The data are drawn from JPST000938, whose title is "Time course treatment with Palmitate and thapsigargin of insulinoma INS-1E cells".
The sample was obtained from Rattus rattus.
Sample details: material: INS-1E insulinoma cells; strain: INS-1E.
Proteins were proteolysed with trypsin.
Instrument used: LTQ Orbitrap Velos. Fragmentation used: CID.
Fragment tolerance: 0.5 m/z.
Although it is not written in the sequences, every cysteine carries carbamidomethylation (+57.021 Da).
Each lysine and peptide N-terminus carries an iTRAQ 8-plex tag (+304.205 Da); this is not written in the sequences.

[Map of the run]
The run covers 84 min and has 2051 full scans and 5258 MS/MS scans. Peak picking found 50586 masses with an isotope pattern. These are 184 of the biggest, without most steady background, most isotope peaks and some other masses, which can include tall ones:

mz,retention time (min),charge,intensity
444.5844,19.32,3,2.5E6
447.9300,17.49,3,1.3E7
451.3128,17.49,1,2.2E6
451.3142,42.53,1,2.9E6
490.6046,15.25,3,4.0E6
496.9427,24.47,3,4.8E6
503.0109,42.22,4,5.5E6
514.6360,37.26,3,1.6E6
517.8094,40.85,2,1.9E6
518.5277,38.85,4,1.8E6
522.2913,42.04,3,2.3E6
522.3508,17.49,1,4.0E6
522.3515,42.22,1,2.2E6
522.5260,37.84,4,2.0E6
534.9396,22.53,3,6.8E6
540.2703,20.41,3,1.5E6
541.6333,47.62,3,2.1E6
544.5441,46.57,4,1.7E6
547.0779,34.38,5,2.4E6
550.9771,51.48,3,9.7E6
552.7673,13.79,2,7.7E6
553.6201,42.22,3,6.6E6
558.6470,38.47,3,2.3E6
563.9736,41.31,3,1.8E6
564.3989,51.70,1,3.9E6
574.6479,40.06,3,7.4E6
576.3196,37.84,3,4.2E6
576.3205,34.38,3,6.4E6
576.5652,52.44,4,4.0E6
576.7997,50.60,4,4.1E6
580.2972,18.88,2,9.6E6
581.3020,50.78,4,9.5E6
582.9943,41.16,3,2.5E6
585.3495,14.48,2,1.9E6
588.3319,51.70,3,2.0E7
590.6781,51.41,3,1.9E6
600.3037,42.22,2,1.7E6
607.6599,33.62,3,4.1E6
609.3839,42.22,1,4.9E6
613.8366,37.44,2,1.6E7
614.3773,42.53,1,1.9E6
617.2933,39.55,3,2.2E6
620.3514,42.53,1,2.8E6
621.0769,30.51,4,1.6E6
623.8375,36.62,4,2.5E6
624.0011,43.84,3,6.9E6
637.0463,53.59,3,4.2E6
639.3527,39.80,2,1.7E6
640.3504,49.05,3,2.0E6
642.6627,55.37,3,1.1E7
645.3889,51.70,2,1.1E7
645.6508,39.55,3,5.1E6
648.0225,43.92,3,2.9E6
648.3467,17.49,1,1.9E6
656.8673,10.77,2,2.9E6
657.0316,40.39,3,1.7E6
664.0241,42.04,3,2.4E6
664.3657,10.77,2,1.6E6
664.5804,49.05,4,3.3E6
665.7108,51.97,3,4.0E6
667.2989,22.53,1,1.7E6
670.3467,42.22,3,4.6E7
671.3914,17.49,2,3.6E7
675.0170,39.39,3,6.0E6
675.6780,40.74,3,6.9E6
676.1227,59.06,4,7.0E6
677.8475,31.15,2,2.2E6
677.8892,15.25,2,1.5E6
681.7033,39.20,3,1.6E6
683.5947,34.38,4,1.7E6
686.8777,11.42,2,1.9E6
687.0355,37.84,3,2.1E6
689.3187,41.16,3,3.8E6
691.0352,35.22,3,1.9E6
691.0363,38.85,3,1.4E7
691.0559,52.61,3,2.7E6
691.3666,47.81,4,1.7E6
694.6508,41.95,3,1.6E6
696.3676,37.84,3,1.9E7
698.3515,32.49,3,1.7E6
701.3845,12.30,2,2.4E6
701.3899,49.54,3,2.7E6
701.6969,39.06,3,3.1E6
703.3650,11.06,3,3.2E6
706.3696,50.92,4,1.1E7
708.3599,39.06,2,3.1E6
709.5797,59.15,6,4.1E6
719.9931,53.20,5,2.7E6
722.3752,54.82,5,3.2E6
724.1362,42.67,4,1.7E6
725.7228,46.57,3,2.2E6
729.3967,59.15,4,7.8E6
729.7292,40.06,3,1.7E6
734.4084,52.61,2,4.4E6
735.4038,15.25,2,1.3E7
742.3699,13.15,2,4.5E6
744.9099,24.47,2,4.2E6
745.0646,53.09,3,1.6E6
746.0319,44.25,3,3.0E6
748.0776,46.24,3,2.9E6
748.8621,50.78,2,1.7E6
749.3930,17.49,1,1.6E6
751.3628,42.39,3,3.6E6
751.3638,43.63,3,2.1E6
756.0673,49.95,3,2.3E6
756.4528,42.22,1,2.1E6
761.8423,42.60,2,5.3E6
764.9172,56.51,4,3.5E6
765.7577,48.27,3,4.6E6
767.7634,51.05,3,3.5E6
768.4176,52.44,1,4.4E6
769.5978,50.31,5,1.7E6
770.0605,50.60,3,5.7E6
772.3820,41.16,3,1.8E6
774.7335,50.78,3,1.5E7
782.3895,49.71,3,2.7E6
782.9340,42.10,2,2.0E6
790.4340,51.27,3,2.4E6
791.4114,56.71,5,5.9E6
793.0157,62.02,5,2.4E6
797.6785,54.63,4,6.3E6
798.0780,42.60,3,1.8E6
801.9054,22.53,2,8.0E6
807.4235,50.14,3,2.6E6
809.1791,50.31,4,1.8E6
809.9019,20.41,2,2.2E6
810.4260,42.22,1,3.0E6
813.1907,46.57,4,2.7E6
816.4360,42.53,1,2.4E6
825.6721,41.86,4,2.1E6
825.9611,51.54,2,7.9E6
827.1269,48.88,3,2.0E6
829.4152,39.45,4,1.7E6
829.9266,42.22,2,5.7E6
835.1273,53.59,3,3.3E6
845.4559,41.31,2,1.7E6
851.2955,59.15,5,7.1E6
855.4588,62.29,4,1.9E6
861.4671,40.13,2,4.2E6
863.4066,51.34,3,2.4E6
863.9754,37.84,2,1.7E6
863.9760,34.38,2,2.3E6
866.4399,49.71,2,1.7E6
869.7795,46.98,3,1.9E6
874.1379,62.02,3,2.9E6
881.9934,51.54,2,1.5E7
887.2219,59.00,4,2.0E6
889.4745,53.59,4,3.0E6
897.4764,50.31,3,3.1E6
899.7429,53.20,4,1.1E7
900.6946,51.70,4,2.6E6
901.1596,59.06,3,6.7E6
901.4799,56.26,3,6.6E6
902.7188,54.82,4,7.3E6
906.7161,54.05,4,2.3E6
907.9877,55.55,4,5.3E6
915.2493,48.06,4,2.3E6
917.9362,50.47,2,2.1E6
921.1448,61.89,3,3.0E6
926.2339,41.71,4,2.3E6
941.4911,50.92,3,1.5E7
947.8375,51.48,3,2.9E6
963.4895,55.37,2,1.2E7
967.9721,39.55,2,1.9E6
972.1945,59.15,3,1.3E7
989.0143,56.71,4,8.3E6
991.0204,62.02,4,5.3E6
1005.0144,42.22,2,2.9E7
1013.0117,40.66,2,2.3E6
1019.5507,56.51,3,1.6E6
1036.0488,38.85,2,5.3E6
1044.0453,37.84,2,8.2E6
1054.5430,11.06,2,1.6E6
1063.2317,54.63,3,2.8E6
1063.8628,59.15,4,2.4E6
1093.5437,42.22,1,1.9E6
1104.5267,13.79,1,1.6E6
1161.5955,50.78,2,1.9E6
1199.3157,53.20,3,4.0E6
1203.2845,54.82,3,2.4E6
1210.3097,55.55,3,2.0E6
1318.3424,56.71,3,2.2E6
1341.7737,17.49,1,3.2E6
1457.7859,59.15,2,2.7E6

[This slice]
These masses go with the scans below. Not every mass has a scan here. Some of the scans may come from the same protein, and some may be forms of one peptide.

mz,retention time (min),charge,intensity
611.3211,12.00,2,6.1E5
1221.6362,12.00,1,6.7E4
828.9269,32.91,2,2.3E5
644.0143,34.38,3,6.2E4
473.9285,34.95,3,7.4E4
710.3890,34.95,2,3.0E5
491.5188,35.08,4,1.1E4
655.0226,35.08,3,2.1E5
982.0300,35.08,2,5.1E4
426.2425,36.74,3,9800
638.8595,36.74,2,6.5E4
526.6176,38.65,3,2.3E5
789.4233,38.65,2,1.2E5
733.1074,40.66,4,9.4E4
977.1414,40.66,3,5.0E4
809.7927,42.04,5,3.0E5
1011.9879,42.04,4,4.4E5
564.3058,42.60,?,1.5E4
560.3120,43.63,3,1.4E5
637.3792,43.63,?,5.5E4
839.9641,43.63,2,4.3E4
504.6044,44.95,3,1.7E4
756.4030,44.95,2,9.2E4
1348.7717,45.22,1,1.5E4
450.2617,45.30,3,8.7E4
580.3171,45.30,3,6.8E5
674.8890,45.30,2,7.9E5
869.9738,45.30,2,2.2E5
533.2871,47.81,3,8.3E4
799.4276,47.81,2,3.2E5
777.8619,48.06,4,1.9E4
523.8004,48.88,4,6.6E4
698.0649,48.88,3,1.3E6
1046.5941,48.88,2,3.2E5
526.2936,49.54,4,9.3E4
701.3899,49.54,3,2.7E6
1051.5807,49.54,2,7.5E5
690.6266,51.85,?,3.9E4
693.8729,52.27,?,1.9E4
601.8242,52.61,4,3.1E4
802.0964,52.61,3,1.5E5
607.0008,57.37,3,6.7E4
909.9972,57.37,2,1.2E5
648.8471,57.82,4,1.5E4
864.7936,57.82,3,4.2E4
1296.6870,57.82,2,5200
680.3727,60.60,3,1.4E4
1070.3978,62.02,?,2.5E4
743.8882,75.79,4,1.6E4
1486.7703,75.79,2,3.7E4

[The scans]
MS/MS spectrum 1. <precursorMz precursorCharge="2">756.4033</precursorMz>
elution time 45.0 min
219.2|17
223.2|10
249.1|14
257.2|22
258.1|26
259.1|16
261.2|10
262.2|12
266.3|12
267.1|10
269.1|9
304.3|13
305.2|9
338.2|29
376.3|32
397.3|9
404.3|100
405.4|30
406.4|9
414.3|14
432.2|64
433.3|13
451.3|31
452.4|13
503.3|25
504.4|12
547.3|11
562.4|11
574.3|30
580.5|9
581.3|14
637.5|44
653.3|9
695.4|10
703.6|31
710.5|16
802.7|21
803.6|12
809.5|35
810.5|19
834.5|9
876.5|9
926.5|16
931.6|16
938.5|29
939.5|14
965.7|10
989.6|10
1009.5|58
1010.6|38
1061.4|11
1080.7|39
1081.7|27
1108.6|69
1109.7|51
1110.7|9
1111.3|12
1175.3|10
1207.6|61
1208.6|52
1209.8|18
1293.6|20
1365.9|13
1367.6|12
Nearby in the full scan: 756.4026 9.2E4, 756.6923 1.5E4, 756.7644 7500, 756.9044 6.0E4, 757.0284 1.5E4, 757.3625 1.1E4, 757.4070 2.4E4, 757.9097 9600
ID: VVAEVYDQER
Probability: 0.99
Peak assignments:
y2: 304.3
a1: 376.3
b1: 404.3
b1 M+1: 405.4
y3-H2O: 414.3
y3: 432.2
y3 M+1: 433.3
b2: 503.3
y4: 547.3
b3: 574.3
b4: 703.6
y5: 710.5
b5: 802.7
b5 M+1: 803.6
y6: 809.5
y6 M+1: 810.5
y7: 938.5
y7 M+1: 939.5
b6: 965.7
y8: 1009.5
y8 M+1: 1010.6
b7: 1080.7
b7 M+1: 1081.7
y9: 1108.6
y9 M+1: 1109.7

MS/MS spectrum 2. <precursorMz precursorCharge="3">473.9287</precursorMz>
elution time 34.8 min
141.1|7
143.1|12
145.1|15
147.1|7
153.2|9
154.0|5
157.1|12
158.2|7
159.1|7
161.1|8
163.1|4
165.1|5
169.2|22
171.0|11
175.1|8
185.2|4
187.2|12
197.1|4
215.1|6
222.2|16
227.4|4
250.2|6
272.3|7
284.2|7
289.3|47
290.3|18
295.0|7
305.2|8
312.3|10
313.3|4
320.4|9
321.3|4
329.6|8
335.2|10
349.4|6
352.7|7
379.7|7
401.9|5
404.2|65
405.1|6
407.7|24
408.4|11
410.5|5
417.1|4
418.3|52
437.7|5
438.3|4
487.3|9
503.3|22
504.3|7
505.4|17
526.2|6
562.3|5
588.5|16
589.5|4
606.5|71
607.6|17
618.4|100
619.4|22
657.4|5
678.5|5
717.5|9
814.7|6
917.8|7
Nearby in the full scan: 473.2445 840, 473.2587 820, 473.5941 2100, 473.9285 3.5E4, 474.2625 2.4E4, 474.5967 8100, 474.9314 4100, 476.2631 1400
ID: ISTPVDVN(+0.98)NR
Probability: 0.90
Other candidates: ISTPVDVNN(+0.98)R (0.05)
Peak assignments (top candidate):
y2^2: 145.1
y1-H2O: 157.1
y2: 289.3
b5^2: 401.9
y3: 404.2
y3 M+1: 405.1
y7^2: 407.7
b1: 418.3
b2-H2O: 487.3
y4: 503.3
y4 M+1: 504.3
b2: 505.4
b3-H2O: 588.5
b3-H2O M+1: 589.5
b3: 606.5
b3 M+1: 607.6
y5: 618.4
y5 M+1: 619.4
y6: 717.5

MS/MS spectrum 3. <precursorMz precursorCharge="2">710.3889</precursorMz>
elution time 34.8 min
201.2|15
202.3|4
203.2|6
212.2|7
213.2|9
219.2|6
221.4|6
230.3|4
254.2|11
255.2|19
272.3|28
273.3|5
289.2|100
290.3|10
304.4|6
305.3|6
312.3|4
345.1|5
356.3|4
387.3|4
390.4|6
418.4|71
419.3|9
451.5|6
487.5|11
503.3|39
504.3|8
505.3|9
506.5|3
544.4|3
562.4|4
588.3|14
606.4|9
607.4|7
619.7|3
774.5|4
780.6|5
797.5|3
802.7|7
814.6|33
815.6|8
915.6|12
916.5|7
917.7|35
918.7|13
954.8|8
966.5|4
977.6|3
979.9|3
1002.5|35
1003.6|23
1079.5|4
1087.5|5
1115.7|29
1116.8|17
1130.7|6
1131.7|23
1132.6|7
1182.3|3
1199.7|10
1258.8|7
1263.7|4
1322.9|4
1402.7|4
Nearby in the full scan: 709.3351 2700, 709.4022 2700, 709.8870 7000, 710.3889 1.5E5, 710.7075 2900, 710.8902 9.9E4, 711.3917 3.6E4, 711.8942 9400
The same neutral mass as scan 2, at another charge and at about the same time. The peaks in common include that scan's b1, b2, b3, y2 and y4.
ID: ISTPVDVN(+0.98)NR
Probability: 0.95
Peak assignments:
y2-NH3: 272.3
y2: 289.2
y3-NH3: 387.3
a1: 390.4
b1: 418.4
b1 M+1: 419.3
b2-H2O: 487.5
y4: 503.3
y4 M+1: 504.3
b2: 505.3
b2 M+1: 506.5
b3-H2O: 588.3
b3: 606.4
a5: 774.5
y7-NH3: 797.5
b5: 802.7
y7: 814.6
y7 M+1: 815.6
y8: 915.6
y8 M+1: 916.5
b6: 917.7
b6 M+1: 918.7
y9: 1002.5
y9 M+1: 1003.6
b8: 1131.7
b8 M+1: 1132.6

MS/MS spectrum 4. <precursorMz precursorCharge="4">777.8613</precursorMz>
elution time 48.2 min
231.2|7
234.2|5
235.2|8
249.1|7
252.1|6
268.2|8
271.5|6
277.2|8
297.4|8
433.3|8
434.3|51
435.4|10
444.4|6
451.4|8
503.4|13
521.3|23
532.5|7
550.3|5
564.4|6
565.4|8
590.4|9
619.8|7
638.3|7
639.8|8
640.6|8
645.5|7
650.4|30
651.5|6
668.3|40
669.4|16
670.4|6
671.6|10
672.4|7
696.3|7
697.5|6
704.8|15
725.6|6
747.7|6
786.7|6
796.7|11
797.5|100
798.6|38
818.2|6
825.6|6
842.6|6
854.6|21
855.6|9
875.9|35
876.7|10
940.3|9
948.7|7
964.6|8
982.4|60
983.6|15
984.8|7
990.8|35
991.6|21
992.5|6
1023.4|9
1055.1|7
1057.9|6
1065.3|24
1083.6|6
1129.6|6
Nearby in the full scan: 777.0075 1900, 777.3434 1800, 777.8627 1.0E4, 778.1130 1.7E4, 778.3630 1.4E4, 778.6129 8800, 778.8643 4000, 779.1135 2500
ID: ESFEGQM(+15.99)TEDNIEVGICNEAGFRR
Probability: 0.99
Peak assignments:
y4^2: 268.2
b1: 434.3
b1 M+1: 435.4
b2-H2O: 503.4
b2: 521.3
y10^2: 590.4
y11^2: 639.8
b3-H2O: 650.4
b3-H2O M+1: 651.5
b3: 668.3
b3 M+1: 669.4
y12^2: 704.8
b4: 797.5
b4 M+1: 798.6
y14^2: 818.2
b5: 854.6
b5 M+1: 855.6
y15^2: 875.9
y16^2: 940.3
b6: 982.4
b6 M+1: 983.6
y17^2: 990.8
b7: 1129.6

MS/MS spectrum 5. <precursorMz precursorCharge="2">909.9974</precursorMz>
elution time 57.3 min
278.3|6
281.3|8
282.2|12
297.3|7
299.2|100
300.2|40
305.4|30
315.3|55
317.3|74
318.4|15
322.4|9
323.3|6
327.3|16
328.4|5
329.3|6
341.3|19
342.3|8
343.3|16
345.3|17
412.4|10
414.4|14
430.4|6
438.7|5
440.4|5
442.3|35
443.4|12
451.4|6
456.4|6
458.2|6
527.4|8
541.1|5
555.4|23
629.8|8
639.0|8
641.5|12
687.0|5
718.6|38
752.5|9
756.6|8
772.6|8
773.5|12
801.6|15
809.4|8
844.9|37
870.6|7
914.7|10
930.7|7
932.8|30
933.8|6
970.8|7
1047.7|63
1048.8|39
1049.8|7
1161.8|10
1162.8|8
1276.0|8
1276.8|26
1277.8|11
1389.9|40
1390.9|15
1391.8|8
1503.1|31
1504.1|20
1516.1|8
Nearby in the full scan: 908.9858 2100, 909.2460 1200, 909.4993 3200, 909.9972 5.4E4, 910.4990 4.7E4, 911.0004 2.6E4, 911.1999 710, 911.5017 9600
ID: HLYTLDGGDIINAL
Probability: 0.99
Peak assignments:
y3-H2O: 299.2
y3: 317.3
y4-H2O: 412.4
a1: 414.4
y4: 430.4
b1: 442.3
b1 M+1: 443.4
a2: 527.4
b2: 555.4
b9^2: 639.0
y6-NH3: 641.5
b3: 718.6
y8: 772.6
b4-H2O: 801.6
b13^2: 844.9
y9-NH3: 870.6
b5-H2O: 914.7
b5: 932.8
b5 M+1: 933.8
b6: 1047.7
b6 M+1: 1048.8
b8: 1161.8
b8 M+1: 1162.8
b9: 1276.8
b9 M+1: 1277.8
b10: 1389.9
b10 M+1: 1390.9
b11: 1503.1
b11 M+1: 1504.1

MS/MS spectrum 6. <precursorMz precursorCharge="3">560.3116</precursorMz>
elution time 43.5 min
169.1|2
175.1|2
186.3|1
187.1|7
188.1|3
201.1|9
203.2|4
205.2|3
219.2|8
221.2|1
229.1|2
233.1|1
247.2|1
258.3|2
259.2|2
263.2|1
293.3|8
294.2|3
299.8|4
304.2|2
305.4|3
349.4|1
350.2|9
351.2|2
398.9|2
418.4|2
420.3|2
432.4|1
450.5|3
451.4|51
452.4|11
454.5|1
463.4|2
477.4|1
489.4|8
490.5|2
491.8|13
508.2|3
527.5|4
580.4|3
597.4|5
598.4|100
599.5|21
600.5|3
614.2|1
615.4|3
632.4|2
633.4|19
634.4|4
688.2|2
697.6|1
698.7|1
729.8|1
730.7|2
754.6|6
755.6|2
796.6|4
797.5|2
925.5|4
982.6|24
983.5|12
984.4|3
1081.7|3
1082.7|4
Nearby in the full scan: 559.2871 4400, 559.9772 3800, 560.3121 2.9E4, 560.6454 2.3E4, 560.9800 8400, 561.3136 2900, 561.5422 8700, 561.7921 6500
ID: N(+0.98)GGVYEGVFK
Probability: 0.99
Peak assignments:
y2^2: 299.8
y1: 451.4
y1 M+1: 452.4
b7^2: 491.8
y2-H2O: 580.4
y2: 598.4
y2 M+1: 599.5
b4: 633.4
b4 M+1: 634.4
y4: 754.6
y4 M+1: 755.6
b5: 796.6
b5 M+1: 797.5
b6: 925.5
b7: 982.6
b7 M+1: 983.5
b8: 1081.7

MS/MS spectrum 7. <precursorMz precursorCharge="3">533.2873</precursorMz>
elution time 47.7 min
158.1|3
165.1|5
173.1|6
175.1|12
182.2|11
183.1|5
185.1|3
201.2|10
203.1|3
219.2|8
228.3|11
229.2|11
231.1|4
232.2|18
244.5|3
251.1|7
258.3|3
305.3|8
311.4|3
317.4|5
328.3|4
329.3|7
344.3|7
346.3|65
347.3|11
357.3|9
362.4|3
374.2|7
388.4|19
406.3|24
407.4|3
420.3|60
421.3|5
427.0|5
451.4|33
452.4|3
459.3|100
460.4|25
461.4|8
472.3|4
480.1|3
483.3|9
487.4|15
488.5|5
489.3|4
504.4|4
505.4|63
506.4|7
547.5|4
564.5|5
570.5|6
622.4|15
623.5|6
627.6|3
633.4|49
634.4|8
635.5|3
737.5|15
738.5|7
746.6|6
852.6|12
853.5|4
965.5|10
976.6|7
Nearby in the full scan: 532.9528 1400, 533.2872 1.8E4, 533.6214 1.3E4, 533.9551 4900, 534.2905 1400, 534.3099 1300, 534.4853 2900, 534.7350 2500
ID: TVQLDDYLNGR
Probability: 0.99
Peak assignments:
y1-NH3: 158.1
y1: 175.1
y2: 232.2
y3-H2O: 328.3
y3: 346.3
b1: 406.3
b1 M+1: 407.4
y7^2: 427.0
y4: 459.3
y4 M+1: 460.4
y8^2: 483.3
b2-H2O: 487.4
b2-H2O M+1: 488.5
b2: 505.4
b2 M+1: 506.4
y9^2: 547.5
b7^2: 570.5
y5: 622.4
y5 M+1: 623.5
b3: 633.4
b3 M+1: 634.4
y6: 737.5
y6 M+1: 738.5
b4: 746.6
y7: 852.6
y7 M+1: 853.5
y8: 965.5
b6: 976.6

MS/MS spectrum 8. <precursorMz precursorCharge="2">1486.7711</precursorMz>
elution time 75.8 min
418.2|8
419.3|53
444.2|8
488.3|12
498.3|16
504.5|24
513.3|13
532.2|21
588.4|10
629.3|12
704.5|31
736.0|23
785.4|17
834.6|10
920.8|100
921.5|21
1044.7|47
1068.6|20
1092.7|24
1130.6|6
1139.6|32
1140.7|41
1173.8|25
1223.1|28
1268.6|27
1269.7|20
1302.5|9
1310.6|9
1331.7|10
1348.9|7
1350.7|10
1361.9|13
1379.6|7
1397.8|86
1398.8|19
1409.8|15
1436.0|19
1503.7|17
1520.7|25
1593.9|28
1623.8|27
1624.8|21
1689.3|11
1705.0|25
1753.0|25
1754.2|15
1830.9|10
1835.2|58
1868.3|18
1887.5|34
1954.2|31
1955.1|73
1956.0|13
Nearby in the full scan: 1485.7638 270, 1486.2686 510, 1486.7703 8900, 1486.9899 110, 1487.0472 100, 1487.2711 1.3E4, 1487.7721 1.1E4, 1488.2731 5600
ID: NLPQYVSNELLEEAFSVFGQVER
Probability: 0.99
Peak assignments:
b1: 419.3
a2: 504.5
y4-H2O: 513.3
b2: 532.2
y5: 588.4
b3: 629.3
y7: 834.6
b5: 920.8
y9: 1068.6
y10: 1139.6
y11: 1268.6
y11 M+1: 1269.7
b9-H2O: 1331.7
y12-H2O: 1379.6
y12: 1397.8
y12 M+1: 1398.8
y14: 1623.8
y14 M+1: 1624.8
b12: 1705.0
y15: 1753.0
y15 M+1: 1754.2
y17: 1954.2

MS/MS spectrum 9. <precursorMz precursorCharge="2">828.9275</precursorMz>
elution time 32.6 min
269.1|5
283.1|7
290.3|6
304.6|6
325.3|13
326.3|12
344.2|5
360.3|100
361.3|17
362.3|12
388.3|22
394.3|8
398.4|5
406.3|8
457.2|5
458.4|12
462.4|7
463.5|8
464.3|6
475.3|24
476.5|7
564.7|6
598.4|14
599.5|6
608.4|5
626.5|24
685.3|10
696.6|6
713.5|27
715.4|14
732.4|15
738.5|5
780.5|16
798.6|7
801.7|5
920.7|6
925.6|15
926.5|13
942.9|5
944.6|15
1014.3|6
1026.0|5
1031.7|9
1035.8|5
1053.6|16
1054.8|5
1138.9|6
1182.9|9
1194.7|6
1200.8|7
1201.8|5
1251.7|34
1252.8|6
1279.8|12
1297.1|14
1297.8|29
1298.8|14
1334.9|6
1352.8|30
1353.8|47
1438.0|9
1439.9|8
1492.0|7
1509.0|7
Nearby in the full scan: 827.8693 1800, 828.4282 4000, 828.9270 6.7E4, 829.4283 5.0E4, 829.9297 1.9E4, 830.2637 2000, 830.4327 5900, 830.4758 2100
ID: unknown

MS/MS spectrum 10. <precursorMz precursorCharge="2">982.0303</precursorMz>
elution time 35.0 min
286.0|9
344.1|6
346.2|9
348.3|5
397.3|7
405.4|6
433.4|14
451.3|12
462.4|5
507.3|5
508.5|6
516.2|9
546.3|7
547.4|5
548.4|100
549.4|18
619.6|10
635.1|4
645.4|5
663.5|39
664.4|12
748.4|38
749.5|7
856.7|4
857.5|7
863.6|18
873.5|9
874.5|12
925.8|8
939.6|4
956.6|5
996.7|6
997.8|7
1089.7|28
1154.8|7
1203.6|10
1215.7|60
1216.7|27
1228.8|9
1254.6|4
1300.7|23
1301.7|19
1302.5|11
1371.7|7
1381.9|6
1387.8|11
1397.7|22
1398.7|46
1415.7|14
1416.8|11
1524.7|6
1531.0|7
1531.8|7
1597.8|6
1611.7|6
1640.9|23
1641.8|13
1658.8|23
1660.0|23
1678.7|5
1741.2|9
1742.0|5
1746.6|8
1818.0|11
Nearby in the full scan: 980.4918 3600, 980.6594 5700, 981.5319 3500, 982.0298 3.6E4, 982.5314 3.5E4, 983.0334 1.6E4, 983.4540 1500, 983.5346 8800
ID: QTEPNPEDSLPK
Probability: 0.99
Peak assignments:
a1: 405.4
b1 or y1-H2O: 433.4
y1: 451.3
b2-H2O: 516.2
y2: 548.4
y2 M+1: 549.4
b3-H2O: 645.4
b3: 663.5
b3 M+1: 664.4
y4: 748.4
y4 M+1: 749.5
b5-NH3: 857.5
y5: 863.6
b5: 874.5
y7: 1089.7
y8: 1203.6
b8: 1215.7
b8 M+1: 1216.7
y9: 1300.7
y9 M+1: 1301.7
a10: 1387.8
b10-H2O: 1397.7
b10-NH3: 1398.7
b10: 1415.7
b10 M+1: 1416.8

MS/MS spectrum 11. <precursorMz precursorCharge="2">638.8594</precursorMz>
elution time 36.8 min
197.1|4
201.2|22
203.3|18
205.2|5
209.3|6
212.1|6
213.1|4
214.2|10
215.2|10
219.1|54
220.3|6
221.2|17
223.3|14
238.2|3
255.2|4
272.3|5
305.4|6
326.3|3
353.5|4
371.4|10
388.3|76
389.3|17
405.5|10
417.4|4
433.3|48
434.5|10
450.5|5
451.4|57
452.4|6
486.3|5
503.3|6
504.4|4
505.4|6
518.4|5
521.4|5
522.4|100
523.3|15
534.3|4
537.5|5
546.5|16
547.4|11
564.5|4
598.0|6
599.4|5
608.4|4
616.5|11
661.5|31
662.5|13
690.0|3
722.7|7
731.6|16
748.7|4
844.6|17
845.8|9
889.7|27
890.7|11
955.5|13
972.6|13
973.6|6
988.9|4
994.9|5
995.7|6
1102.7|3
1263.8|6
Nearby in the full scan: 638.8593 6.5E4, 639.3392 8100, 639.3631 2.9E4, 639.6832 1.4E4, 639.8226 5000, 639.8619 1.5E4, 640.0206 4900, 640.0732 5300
ID: QIDLDVNR
Probability: 0.99
Peak assignments:
y2-NH3: 272.3
y3-NH3: 371.4
y3: 388.3
y3 M+1: 389.3
a1: 405.5
b1: 433.3
b1 M+1: 434.5
y4-NH3: 486.3
y4: 503.3
a2: 518.4
b2: 546.5
y5-NH3: 599.4
y5: 616.5
b3: 661.5
b3 M+1: 662.5
y6: 731.6
y7: 844.6
y7 M+1: 845.8
b5: 889.7
b5 M+1: 890.7
b7: 1102.7

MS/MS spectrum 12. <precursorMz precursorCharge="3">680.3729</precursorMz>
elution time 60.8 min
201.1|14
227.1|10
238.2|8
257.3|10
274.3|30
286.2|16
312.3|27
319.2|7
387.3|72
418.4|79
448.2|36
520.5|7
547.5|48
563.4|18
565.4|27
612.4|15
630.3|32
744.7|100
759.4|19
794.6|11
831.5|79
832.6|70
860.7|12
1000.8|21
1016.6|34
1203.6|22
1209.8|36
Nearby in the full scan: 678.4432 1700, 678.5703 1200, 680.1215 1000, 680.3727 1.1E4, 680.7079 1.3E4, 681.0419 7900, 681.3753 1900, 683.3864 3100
ID: no peptide assigned

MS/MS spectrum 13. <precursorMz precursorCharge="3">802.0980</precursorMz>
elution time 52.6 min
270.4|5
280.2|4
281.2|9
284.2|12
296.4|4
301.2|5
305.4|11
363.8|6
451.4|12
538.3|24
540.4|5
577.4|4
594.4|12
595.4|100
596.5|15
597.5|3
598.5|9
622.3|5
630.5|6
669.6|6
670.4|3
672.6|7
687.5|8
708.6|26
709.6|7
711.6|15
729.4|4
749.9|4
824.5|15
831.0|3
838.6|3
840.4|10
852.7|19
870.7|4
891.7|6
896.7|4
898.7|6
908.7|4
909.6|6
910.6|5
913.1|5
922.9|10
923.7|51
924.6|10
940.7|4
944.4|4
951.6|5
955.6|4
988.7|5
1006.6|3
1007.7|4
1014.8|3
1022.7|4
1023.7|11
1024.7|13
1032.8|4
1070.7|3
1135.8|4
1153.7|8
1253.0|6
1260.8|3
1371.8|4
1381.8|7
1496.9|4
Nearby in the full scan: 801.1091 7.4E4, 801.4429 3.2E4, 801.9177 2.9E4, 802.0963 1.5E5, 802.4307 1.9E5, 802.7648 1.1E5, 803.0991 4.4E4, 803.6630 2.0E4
ID: GADYLVTEVENGGSLGSK
Probability: 0.99
Peak assignments:
y1: 451.4
y2: 538.3
y3: 595.4
y3 M+1: 596.5
y4: 708.6
y4 M+1: 709.6
b4: 711.6
b5: 824.5
y14-H2O^2: 838.6
y6: 852.7
b15-H2O^2: 896.7
y7: 909.6
b6: 923.7
b6 M+1: 924.6
y8: 1023.7
b7: 1024.7
b8: 1153.7
b10: 1381.8

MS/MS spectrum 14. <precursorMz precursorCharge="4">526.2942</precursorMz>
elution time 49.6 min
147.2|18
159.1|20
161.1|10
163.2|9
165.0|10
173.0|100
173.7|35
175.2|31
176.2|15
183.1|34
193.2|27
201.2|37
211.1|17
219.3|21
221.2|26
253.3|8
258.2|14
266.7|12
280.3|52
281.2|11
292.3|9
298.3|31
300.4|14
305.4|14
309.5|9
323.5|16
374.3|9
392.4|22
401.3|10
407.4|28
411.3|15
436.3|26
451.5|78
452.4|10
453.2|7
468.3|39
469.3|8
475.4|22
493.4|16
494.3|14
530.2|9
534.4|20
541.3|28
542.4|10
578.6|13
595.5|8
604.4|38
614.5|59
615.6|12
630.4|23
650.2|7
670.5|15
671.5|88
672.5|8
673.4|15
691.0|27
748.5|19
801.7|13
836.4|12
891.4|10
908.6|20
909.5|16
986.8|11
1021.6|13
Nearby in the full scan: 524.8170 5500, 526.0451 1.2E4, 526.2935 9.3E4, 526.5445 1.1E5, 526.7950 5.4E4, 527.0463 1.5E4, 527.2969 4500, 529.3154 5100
ID: STGDGDALPLSLGYK
Probability: 0.99
Peak assignments:
b1: 392.4
y1: 451.5
y1 M+1: 452.4
b2-H2O: 475.4
b2: 493.4
y7^2: 541.3
y2: 614.5
y2 M+1: 615.6
y3: 671.5
y3 M+1: 672.5
y10^2: 691.0
b7: 908.6
b8: 1021.6

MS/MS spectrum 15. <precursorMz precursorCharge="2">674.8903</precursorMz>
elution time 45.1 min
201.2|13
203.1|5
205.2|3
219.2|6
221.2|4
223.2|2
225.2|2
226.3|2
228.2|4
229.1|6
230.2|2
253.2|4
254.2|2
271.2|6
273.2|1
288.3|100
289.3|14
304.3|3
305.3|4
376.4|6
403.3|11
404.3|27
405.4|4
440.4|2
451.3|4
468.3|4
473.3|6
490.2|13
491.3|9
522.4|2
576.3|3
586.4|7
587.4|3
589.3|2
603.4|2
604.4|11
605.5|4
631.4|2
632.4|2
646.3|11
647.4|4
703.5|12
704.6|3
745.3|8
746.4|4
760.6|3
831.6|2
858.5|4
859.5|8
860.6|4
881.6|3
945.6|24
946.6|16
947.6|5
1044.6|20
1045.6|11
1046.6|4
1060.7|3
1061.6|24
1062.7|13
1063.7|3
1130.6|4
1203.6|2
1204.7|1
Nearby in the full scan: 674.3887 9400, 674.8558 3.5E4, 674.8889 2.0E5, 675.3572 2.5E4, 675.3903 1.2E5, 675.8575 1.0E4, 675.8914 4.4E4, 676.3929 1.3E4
ID: VSLVGADDLR
Probability: 0.99
Peak assignments:
y2-NH3: 271.2
y2: 288.3
a1: 376.4
y3: 403.3
b1: 404.3
b1 M+1: 405.4
b3-H2O: 586.4
b3: 604.4
b3 M+1: 605.5
y6: 646.3
y6 M+1: 647.4
b4: 703.5
b4 M+1: 704.6
b5: 760.6
b6: 831.6
y8: 858.5
y9: 945.6
b7: 946.6
b7 M+1: 947.6
b8-NH3: 1044.6
b8-NH3 M+1: 1045.6
b8: 1061.6
b8 M+1: 1062.7

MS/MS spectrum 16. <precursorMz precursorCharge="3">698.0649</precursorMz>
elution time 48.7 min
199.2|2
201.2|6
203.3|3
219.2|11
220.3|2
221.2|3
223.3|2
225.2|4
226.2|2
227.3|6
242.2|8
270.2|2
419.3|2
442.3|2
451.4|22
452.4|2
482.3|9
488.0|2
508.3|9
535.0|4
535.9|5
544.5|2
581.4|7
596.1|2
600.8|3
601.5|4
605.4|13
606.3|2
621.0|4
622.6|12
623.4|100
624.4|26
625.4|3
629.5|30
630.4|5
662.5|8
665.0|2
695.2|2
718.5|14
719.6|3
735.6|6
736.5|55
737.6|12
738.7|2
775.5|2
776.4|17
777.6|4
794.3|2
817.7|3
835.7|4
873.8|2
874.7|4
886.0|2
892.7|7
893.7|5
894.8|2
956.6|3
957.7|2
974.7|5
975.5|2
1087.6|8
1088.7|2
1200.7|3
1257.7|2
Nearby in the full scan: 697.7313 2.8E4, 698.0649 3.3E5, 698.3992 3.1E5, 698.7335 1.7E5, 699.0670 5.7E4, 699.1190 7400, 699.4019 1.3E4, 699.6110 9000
ID: NNENPTLLGVLN(+0.98)GK
Probability: 0.98
Peak assignments:
b1: 419.3
y1: 451.4
y1 M+1: 452.4
y2: 508.3
b7^2: 544.5
y3-H2O: 605.4
y3-H2O M+1: 606.3
y3: 623.4
y3 M+1: 624.4
b9^2: 629.5
b3: 662.5
y4-H2O: 718.5
b11^2: 735.6
y4: 736.5
y4 M+1: 737.6
b4: 776.4
b4 M+1: 777.6
y5-H2O: 817.7
y5: 835.7
y6: 892.7
y6 M+1: 893.7
b6-H2O: 956.6
b6: 974.7
b6 M+1: 975.5
b7: 1087.6
b7 M+1: 1088.7
b8: 1200.7
b9: 1257.7

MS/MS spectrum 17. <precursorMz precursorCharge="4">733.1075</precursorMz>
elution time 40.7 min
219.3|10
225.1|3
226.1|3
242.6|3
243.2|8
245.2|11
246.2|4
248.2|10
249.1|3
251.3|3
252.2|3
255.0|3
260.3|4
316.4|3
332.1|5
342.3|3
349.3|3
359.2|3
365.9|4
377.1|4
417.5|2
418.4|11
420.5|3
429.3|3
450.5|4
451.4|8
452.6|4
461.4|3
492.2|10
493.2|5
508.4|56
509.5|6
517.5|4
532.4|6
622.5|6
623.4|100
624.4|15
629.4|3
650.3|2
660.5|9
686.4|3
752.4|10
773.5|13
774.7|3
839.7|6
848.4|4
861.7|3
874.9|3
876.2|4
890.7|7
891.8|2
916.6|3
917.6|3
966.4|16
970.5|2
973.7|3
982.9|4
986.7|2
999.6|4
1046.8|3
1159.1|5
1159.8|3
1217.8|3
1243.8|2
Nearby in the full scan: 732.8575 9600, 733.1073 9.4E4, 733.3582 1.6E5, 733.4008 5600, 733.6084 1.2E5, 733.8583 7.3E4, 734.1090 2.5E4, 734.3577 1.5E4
ID: INQISLDESGEHM(+15.99)GVCSEDGK
Probability: 0.99
Peak assignments:
b1: 418.4
y1: 451.4
y2: 508.4
y2 M+1: 509.5
b2: 532.4
y3: 623.4
y3 M+1: 624.4
b3: 660.5
y4: 752.4
b4: 773.5
b4 M+1: 774.7
b14^2: 916.6
b15^2: 966.4
b6: 973.7
y6: 999.6
b8: 1217.8

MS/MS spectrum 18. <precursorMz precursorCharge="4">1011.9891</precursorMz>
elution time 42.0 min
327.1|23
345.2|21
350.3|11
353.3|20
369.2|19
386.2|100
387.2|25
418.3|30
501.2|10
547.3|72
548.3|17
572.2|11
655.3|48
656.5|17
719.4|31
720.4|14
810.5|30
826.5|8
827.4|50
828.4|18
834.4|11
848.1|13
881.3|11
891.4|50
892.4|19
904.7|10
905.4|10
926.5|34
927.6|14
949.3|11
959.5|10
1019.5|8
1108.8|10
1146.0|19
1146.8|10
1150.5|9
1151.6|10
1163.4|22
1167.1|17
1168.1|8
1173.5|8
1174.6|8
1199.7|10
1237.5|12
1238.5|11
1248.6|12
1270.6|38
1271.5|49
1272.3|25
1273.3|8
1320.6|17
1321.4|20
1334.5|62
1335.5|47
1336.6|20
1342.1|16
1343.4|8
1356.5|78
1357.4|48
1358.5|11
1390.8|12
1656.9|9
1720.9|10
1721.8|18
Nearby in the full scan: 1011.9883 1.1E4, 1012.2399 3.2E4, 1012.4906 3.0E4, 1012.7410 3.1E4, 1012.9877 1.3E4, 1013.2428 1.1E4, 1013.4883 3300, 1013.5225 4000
ID: LEPRPPVTEVPYRNQEDSEVAPSCVGDM(+15.99)ADNPR
Probability: 0.90
Peak assignments:
y3-NH3: 369.2
y3: 386.2
y3 M+1: 387.2
b1: 418.3
y4: 501.2
b2 or b7^2: 547.3
y5: 572.2
y6: 719.4
y6 M+1: 720.4
y7: 834.4
b19^3: 848.1
y8: 891.4
y8 M+1: 892.4
b21^3: 904.7
b24^3: 1019.5
y10: 1150.5
b17^2: 1163.4
y31^3: 1167.1
y11: 1237.5
y11 M+1: 1238.5
b19^2: 1271.5
b20^2: 1320.6
y12: 1334.5
y12 M+1: 1335.5
b21^2: 1356.5
y16: 1720.9

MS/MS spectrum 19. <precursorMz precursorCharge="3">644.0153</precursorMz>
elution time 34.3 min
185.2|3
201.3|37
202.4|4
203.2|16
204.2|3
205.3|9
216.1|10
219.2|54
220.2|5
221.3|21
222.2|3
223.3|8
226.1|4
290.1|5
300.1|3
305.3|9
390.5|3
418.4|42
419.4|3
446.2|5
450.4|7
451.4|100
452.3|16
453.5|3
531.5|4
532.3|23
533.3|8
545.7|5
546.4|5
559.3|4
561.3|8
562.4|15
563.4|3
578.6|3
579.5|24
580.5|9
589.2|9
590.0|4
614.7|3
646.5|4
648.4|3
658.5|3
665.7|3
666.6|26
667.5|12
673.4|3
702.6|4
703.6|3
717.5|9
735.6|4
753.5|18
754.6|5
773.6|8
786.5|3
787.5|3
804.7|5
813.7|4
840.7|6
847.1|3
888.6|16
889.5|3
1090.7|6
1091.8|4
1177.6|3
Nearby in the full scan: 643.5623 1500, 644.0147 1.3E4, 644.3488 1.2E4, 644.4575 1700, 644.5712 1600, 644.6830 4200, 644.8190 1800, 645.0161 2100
ID: LNLGADSDSSSQK
Probability: 0.99
Peak assignments:
a1: 390.5
b1: 418.4
b1 M+1: 419.4
y1: 451.4
y1 M+1: 452.3
b2: 532.3
b2 M+1: 533.3
y2-NH3: 562.4
y2-NH3 M+1: 563.4
y2: 579.5
y2 M+1: 580.5
b9^2: 589.2
y3-H2O: 648.4
y3: 666.6
y3 M+1: 667.5
b4: 702.6
y4-H2O: 735.6
y4: 753.5
y4 M+1: 754.6
b5: 773.6
y5: 840.7
b6: 888.6
b6 M+1: 889.5
b8: 1090.7
b8 M+1: 1091.8
b9: 1177.6

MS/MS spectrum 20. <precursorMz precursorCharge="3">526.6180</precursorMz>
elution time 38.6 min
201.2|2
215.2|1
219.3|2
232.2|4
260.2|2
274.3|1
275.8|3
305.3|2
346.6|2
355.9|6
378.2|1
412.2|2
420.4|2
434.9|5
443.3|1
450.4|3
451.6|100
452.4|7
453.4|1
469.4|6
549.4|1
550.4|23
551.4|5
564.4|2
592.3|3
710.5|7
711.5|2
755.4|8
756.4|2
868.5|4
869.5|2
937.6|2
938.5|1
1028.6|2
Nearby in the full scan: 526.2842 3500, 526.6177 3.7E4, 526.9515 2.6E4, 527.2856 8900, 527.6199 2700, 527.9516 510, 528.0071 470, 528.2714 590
ID: N(+0.98)GDYLCVK
Probability: 0.98
Peak assignments:
y2^2: 275.8
y3^2: 355.9
b5^2: 434.9
y1: 451.6
y2: 550.4
b3: 592.3
y3: 710.5
y3 M+1: 711.5
b4: 755.4
b4 M+1: 756.4
b5: 868.5
b5 M+1: 869.5
b6: 1028.6

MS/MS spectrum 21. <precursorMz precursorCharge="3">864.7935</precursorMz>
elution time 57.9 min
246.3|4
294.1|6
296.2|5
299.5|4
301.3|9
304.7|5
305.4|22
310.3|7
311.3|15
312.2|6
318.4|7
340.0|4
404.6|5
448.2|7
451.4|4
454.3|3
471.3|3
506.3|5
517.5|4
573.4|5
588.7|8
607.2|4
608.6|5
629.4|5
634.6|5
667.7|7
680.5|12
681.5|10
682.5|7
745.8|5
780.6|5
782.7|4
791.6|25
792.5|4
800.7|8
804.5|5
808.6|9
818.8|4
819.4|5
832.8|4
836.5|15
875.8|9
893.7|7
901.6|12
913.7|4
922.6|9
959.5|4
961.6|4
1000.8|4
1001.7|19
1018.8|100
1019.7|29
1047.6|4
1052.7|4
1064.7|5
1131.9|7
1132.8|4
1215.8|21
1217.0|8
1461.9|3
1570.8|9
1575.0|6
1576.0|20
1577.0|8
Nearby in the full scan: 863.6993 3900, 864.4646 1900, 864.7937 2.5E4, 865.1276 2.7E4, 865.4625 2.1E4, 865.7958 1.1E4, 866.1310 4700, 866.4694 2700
ID: VLDLM(+15.99)CYM(+15.99)VLPIQDGGK
Probability: 0.99
Peak assignments:
b1: 404.6
y1: 451.4
b2: 517.5
y4: 680.5
b4: 745.8
y5-NH3: 791.6
y5-NH3 M+1: 792.5
y5: 808.6
b11^2: 836.5
y7-H2O: 1000.8
y7-NH3: 1001.7
y7: 1018.8
y7 M+1: 1019.7
b6: 1052.7
y8: 1131.9
y8 M+1: 1132.8
b7: 1215.8
b7 M+1: 1217.0
b9: 1461.9
b10: 1575.0

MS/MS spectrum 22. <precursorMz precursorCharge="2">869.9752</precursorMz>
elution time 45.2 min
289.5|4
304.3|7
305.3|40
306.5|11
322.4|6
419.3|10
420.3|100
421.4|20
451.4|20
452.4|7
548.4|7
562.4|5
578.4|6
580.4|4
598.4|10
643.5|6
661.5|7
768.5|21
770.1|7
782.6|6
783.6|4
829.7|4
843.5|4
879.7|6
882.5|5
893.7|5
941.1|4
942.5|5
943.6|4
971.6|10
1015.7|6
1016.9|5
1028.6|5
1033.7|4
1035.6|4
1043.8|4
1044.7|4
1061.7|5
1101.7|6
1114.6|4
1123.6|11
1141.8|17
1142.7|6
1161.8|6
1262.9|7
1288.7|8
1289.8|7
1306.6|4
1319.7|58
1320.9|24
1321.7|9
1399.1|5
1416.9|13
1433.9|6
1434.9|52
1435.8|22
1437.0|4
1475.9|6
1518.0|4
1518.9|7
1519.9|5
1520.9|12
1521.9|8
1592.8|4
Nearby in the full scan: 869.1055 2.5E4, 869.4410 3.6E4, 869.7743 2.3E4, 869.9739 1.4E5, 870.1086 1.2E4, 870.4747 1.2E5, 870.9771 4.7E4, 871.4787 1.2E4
ID: N(+0.98)GTTYEGIFK
Probability: 0.95
Peak assignments:
b1: 420.3
b1 M+1: 421.4
y1: 451.4
y1 M+1: 452.4
b3: 578.4
y2-H2O: 580.4
y2: 598.4
b4-H2O: 661.5
y4: 768.5
y5-H2O: 879.7
b6: 971.6
b7: 1028.6
b8-H2O: 1123.6
b8: 1141.8
b8 M+1: 1142.7
y7: 1161.8
y8: 1262.9
b9: 1288.7
b9 M+1: 1289.8
y9: 1319.7
y9 M+1: 1320.9

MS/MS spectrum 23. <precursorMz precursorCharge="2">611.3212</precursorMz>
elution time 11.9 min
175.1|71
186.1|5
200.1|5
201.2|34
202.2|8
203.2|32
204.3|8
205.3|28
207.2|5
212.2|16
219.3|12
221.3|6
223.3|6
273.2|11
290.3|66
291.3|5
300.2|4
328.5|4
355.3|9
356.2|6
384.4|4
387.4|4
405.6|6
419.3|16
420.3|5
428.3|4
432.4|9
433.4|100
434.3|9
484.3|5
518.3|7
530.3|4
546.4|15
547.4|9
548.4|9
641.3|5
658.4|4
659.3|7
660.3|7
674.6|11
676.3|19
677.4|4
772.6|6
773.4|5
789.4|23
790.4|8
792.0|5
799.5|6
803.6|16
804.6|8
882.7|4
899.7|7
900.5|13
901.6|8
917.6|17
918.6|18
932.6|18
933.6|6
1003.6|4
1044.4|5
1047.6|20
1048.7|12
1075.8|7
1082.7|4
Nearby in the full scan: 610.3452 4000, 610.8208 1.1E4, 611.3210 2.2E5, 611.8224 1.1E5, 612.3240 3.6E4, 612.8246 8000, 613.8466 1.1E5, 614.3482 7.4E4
ID: QLQEEDR
Probability: 0.99
Peak assignments:
y1: 175.1
y2-NH3: 273.2
y2: 290.3
y3: 419.3
y3 M+1: 420.3
b1: 433.4
b1 M+1: 434.3
y4-H2O: 530.3
b2: 546.4
y4: 548.4
y5-H2O: 658.4
y5-NH3: 659.3
b3: 674.6
y5: 676.3
y5 M+1: 677.4
y6: 789.4
y6 M+1: 790.4
b4: 803.6
b4 M+1: 804.6
b5: 932.6
b5 M+1: 933.6
b6: 1047.6
b6 M+1: 1048.7

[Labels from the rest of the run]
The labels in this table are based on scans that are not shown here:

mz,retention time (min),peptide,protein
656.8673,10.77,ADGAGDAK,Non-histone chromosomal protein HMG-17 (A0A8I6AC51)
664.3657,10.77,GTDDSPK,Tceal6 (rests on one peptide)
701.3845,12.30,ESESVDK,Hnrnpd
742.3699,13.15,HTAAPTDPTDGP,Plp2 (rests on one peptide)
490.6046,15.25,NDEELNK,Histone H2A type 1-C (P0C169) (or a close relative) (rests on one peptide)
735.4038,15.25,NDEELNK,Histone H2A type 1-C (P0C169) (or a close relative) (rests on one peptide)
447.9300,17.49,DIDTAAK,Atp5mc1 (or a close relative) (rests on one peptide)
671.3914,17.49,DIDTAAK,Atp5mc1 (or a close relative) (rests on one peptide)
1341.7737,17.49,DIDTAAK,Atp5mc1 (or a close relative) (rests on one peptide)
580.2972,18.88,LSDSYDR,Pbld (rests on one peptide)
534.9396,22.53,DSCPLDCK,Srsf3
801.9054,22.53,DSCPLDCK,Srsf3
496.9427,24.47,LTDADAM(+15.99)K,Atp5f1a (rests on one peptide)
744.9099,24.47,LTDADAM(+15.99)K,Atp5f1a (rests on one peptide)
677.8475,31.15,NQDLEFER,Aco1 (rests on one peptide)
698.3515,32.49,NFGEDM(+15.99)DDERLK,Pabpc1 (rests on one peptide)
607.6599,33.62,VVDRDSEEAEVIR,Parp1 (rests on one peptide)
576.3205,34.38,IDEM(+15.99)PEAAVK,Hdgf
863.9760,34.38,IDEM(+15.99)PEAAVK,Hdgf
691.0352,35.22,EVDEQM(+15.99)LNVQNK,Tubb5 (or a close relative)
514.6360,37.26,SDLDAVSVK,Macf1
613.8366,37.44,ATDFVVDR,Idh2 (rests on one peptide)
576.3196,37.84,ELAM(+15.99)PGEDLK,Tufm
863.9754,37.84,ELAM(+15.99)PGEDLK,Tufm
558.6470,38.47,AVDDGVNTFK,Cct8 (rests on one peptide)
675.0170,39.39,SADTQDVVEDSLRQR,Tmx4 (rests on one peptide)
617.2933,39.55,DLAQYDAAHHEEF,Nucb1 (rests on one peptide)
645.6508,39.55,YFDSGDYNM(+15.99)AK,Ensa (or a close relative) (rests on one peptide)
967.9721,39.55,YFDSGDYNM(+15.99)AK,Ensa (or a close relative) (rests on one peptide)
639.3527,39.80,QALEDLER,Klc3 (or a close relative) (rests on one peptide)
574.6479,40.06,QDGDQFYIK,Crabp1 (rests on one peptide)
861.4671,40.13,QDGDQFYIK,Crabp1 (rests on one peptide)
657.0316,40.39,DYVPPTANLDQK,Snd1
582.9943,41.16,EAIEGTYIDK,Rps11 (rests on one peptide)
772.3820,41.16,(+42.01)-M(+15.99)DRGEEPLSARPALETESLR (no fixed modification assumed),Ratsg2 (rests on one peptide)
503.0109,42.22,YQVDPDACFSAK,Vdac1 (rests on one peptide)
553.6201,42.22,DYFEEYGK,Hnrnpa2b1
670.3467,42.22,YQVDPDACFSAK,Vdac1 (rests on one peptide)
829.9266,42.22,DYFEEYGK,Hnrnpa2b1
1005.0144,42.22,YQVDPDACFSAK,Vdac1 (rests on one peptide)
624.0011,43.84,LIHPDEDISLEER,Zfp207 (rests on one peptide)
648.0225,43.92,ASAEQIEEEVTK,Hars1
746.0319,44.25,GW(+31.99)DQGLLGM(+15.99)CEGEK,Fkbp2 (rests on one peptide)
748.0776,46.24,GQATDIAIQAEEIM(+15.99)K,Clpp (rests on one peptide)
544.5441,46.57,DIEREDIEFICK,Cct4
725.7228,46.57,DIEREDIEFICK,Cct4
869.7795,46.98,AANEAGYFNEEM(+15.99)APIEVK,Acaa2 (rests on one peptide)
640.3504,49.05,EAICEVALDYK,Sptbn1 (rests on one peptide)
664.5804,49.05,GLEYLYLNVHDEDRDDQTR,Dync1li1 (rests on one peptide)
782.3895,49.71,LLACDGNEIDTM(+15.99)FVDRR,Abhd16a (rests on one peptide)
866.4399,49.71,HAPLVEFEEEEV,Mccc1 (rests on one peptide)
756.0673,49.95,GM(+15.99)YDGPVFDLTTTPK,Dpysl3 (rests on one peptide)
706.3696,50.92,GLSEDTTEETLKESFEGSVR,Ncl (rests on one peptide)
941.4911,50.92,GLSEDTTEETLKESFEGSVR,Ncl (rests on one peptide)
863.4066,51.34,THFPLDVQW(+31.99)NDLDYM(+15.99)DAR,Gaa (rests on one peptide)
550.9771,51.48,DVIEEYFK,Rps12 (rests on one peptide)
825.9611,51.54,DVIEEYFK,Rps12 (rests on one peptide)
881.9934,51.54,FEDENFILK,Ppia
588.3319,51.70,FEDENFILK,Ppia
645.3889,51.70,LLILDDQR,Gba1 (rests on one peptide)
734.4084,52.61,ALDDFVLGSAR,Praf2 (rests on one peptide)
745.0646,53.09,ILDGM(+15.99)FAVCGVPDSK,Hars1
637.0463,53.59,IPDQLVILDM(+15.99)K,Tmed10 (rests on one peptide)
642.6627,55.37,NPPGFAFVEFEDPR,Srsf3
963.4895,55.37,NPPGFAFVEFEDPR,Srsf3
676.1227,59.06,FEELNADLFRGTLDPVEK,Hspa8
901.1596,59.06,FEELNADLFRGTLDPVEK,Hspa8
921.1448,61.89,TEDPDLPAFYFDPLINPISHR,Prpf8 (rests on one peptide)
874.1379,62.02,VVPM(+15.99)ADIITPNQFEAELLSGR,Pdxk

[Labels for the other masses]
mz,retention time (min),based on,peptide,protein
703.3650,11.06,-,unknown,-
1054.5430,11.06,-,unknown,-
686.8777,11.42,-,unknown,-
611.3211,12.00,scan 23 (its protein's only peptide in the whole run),QLQEEDR,Mcu (rests on one peptide)
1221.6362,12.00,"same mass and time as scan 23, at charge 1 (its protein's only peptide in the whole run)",QLQEEDR,Mcu (rests on one peptide)
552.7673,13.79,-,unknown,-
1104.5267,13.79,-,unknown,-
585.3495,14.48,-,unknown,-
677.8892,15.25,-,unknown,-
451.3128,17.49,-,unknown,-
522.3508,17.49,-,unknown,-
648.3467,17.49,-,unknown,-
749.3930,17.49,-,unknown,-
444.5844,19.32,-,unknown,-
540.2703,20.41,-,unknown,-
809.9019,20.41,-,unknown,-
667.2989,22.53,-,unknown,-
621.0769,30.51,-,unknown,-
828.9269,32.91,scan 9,unknown,-
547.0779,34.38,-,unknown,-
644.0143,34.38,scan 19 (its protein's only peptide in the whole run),LNLGADSDSSSQK,Pkn1 (rests on one peptide)
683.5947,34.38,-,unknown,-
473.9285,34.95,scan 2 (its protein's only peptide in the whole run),ISTPVDVN(+0.98)NR (site uncertain),Cct3 (rests on one peptide)
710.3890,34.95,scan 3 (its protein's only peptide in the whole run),ISTPVDVN(+0.98)NR,Cct3 (rests on one peptide)
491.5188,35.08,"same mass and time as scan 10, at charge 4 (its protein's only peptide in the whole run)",QTEPNPEDSLPK,Vac14 (rests on one peptide)
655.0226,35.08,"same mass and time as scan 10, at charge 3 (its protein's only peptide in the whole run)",QTEPNPEDSLPK,Vac14 (rests on one peptide)
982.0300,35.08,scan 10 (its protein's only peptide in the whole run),QTEPNPEDSLPK,Vac14 (rests on one peptide)
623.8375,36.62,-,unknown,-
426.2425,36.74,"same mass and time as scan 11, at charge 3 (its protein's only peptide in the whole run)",QIDLDVNR,Usp6nl (rests on one peptide)
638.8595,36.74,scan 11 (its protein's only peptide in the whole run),QIDLDVNR,Usp6nl (rests on one peptide)
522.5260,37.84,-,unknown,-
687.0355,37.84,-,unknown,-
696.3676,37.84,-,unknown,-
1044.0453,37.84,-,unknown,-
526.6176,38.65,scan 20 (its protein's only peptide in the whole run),N(+0.98)GDYLCVK,Eif3b (rests on one peptide)
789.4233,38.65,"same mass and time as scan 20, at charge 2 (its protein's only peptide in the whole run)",N(+0.98)GDYLCVK,Eif3b (rests on one peptide)
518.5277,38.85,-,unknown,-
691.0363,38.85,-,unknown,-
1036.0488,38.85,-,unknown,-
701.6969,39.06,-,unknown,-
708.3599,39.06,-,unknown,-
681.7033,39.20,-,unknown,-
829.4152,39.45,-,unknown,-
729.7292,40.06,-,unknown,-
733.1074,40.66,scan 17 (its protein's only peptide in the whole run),INQISLDESGEHM(+15.99)GVCSEDGK,Vps41 (rests on one peptide)
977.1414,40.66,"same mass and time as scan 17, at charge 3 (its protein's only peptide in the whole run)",INQISLDESGEHM(+15.99)GVCSEDGK,Vps41 (rests on one peptide)
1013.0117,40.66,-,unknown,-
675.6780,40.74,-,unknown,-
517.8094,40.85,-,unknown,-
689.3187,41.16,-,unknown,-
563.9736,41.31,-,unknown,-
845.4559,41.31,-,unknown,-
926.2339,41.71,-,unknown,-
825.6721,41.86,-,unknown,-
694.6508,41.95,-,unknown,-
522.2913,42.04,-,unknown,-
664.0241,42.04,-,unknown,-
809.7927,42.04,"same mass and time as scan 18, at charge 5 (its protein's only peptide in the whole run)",LEPRPPVTEVPYRNQEDSEVAPSCVGDM(+15.99)ADNPR,Sept9 (rests on one peptide)
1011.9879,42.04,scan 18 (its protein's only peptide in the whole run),LEPRPPVTEVPYRNQEDSEVAPSCVGDM(+15.99)ADNPR,Sept9 (rests on one peptide)
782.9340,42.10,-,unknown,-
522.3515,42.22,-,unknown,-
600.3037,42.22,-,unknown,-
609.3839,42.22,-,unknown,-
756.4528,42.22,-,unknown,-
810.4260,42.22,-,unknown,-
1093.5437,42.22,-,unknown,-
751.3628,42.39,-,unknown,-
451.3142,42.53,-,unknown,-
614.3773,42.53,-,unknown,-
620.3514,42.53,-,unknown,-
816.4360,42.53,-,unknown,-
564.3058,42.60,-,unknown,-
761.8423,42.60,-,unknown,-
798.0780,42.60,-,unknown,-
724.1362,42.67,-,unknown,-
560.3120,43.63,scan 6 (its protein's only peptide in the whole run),N(+0.98)GGVYEGVFK,Atxn2 (rests on one peptide)
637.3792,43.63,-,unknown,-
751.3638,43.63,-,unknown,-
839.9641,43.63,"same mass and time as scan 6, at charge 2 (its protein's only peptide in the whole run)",N(+0.98)GGVYEGVFK,Atxn2 (rests on one peptide)
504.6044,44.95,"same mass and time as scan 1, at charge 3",VVAEVYDQER,Puf60
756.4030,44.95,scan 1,VVAEVYDQER,Puf60
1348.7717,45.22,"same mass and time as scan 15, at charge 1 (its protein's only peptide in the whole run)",VSLVGADDLR,Scrib (rests on one peptide)
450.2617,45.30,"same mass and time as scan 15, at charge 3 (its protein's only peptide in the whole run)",VSLVGADDLR,Scrib (rests on one peptide)
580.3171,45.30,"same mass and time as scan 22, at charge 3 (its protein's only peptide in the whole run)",N(+0.98)GTTYEGIFK,Atxn2l (rests on one peptide)
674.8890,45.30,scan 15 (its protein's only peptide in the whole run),VSLVGADDLR,Scrib (rests on one peptide)
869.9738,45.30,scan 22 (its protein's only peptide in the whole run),N(+0.98)GTTYEGIFK,Atxn2l (rests on one peptide)
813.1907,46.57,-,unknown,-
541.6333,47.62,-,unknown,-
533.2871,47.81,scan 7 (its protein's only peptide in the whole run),TVQLDDYLNGR,Gsn (rests on one peptide)
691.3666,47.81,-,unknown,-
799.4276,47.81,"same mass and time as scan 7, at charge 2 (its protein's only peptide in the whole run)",TVQLDDYLNGR,Gsn (rests on one peptide)
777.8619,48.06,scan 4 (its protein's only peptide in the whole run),ESFEGQM(+15.99)TEDNIEVGICNEAGFRR,Psma2 (rests on one peptide)
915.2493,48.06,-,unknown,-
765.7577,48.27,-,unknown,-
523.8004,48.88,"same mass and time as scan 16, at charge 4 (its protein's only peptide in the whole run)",NNENPTLLGVLN(+0.98)GK,Agpat4 (rests on one peptide)
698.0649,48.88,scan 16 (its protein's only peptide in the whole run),NNENPTLLGVLN(+0.98)GK,Agpat4 (rests on one peptide)
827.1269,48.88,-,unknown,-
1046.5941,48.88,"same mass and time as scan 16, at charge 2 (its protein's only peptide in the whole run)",NNENPTLLGVLN(+0.98)GK,Agpat4 (rests on one peptide)
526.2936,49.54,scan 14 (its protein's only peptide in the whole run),STGDGDALPLSLGYK,Mvd (rests on one peptide)
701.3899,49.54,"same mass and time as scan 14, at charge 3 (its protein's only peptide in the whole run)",STGDGDALPLSLGYK,Mvd (rests on one peptide)
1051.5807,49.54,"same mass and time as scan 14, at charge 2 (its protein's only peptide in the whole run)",STGDGDALPLSLGYK,Mvd (rests on one peptide)
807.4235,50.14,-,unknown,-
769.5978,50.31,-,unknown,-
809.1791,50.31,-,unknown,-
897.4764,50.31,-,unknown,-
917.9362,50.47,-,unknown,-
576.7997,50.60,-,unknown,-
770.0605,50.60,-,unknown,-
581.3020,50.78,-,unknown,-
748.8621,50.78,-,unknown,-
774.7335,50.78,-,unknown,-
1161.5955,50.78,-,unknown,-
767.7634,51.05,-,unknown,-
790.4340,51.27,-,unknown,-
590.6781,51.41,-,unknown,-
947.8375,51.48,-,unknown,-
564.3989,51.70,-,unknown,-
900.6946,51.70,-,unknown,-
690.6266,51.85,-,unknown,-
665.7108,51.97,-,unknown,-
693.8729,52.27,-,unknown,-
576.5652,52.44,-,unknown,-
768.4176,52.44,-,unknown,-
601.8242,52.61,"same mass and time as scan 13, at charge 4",GADYLVTEVENGGSLGSK,Pkm
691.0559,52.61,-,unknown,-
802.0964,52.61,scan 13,GADYLVTEVENGGSLGSK,Pkm
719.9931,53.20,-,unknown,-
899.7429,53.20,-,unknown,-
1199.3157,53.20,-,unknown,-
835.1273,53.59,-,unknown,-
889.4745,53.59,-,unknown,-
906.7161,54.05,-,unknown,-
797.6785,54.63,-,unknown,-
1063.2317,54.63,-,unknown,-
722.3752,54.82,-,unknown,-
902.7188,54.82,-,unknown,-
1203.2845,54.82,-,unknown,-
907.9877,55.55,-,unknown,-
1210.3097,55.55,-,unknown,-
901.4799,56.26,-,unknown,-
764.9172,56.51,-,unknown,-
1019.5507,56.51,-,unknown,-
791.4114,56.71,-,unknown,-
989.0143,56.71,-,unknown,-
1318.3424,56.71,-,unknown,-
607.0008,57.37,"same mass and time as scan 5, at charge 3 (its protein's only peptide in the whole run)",HLYTLDGGDIINAL,Rack1 (rests on one peptide)
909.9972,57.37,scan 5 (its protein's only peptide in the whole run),HLYTLDGGDIINAL,Rack1 (rests on one peptide)
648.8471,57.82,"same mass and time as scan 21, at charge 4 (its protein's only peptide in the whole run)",VLDLM(+15.99)CYM(+15.99)VLPIQDGGK,Ints10 (rests on one peptide)
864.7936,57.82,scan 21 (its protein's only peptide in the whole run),VLDLM(+15.99)CYM(+15.99)VLPIQDGGK,Ints10 (rests on one peptide)
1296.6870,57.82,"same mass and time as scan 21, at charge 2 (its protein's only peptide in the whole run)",VLDLM(+15.99)CYM(+15.99)VLPIQDGGK,Ints10 (rests on one peptide)
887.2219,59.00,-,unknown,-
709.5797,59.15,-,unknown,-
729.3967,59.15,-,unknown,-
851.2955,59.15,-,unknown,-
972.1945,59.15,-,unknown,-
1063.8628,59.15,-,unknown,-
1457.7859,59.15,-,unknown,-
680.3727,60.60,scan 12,unknown,-
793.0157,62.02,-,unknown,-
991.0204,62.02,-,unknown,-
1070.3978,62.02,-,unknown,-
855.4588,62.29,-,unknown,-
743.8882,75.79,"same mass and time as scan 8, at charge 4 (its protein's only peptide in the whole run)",NLPQYVSNELLEEAFSVFGQVER,Nono (rests on one peptide)
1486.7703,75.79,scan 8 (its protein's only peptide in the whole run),NLPQYVSNELLEEAFSVFGQVER,Nono (rests on one peptide)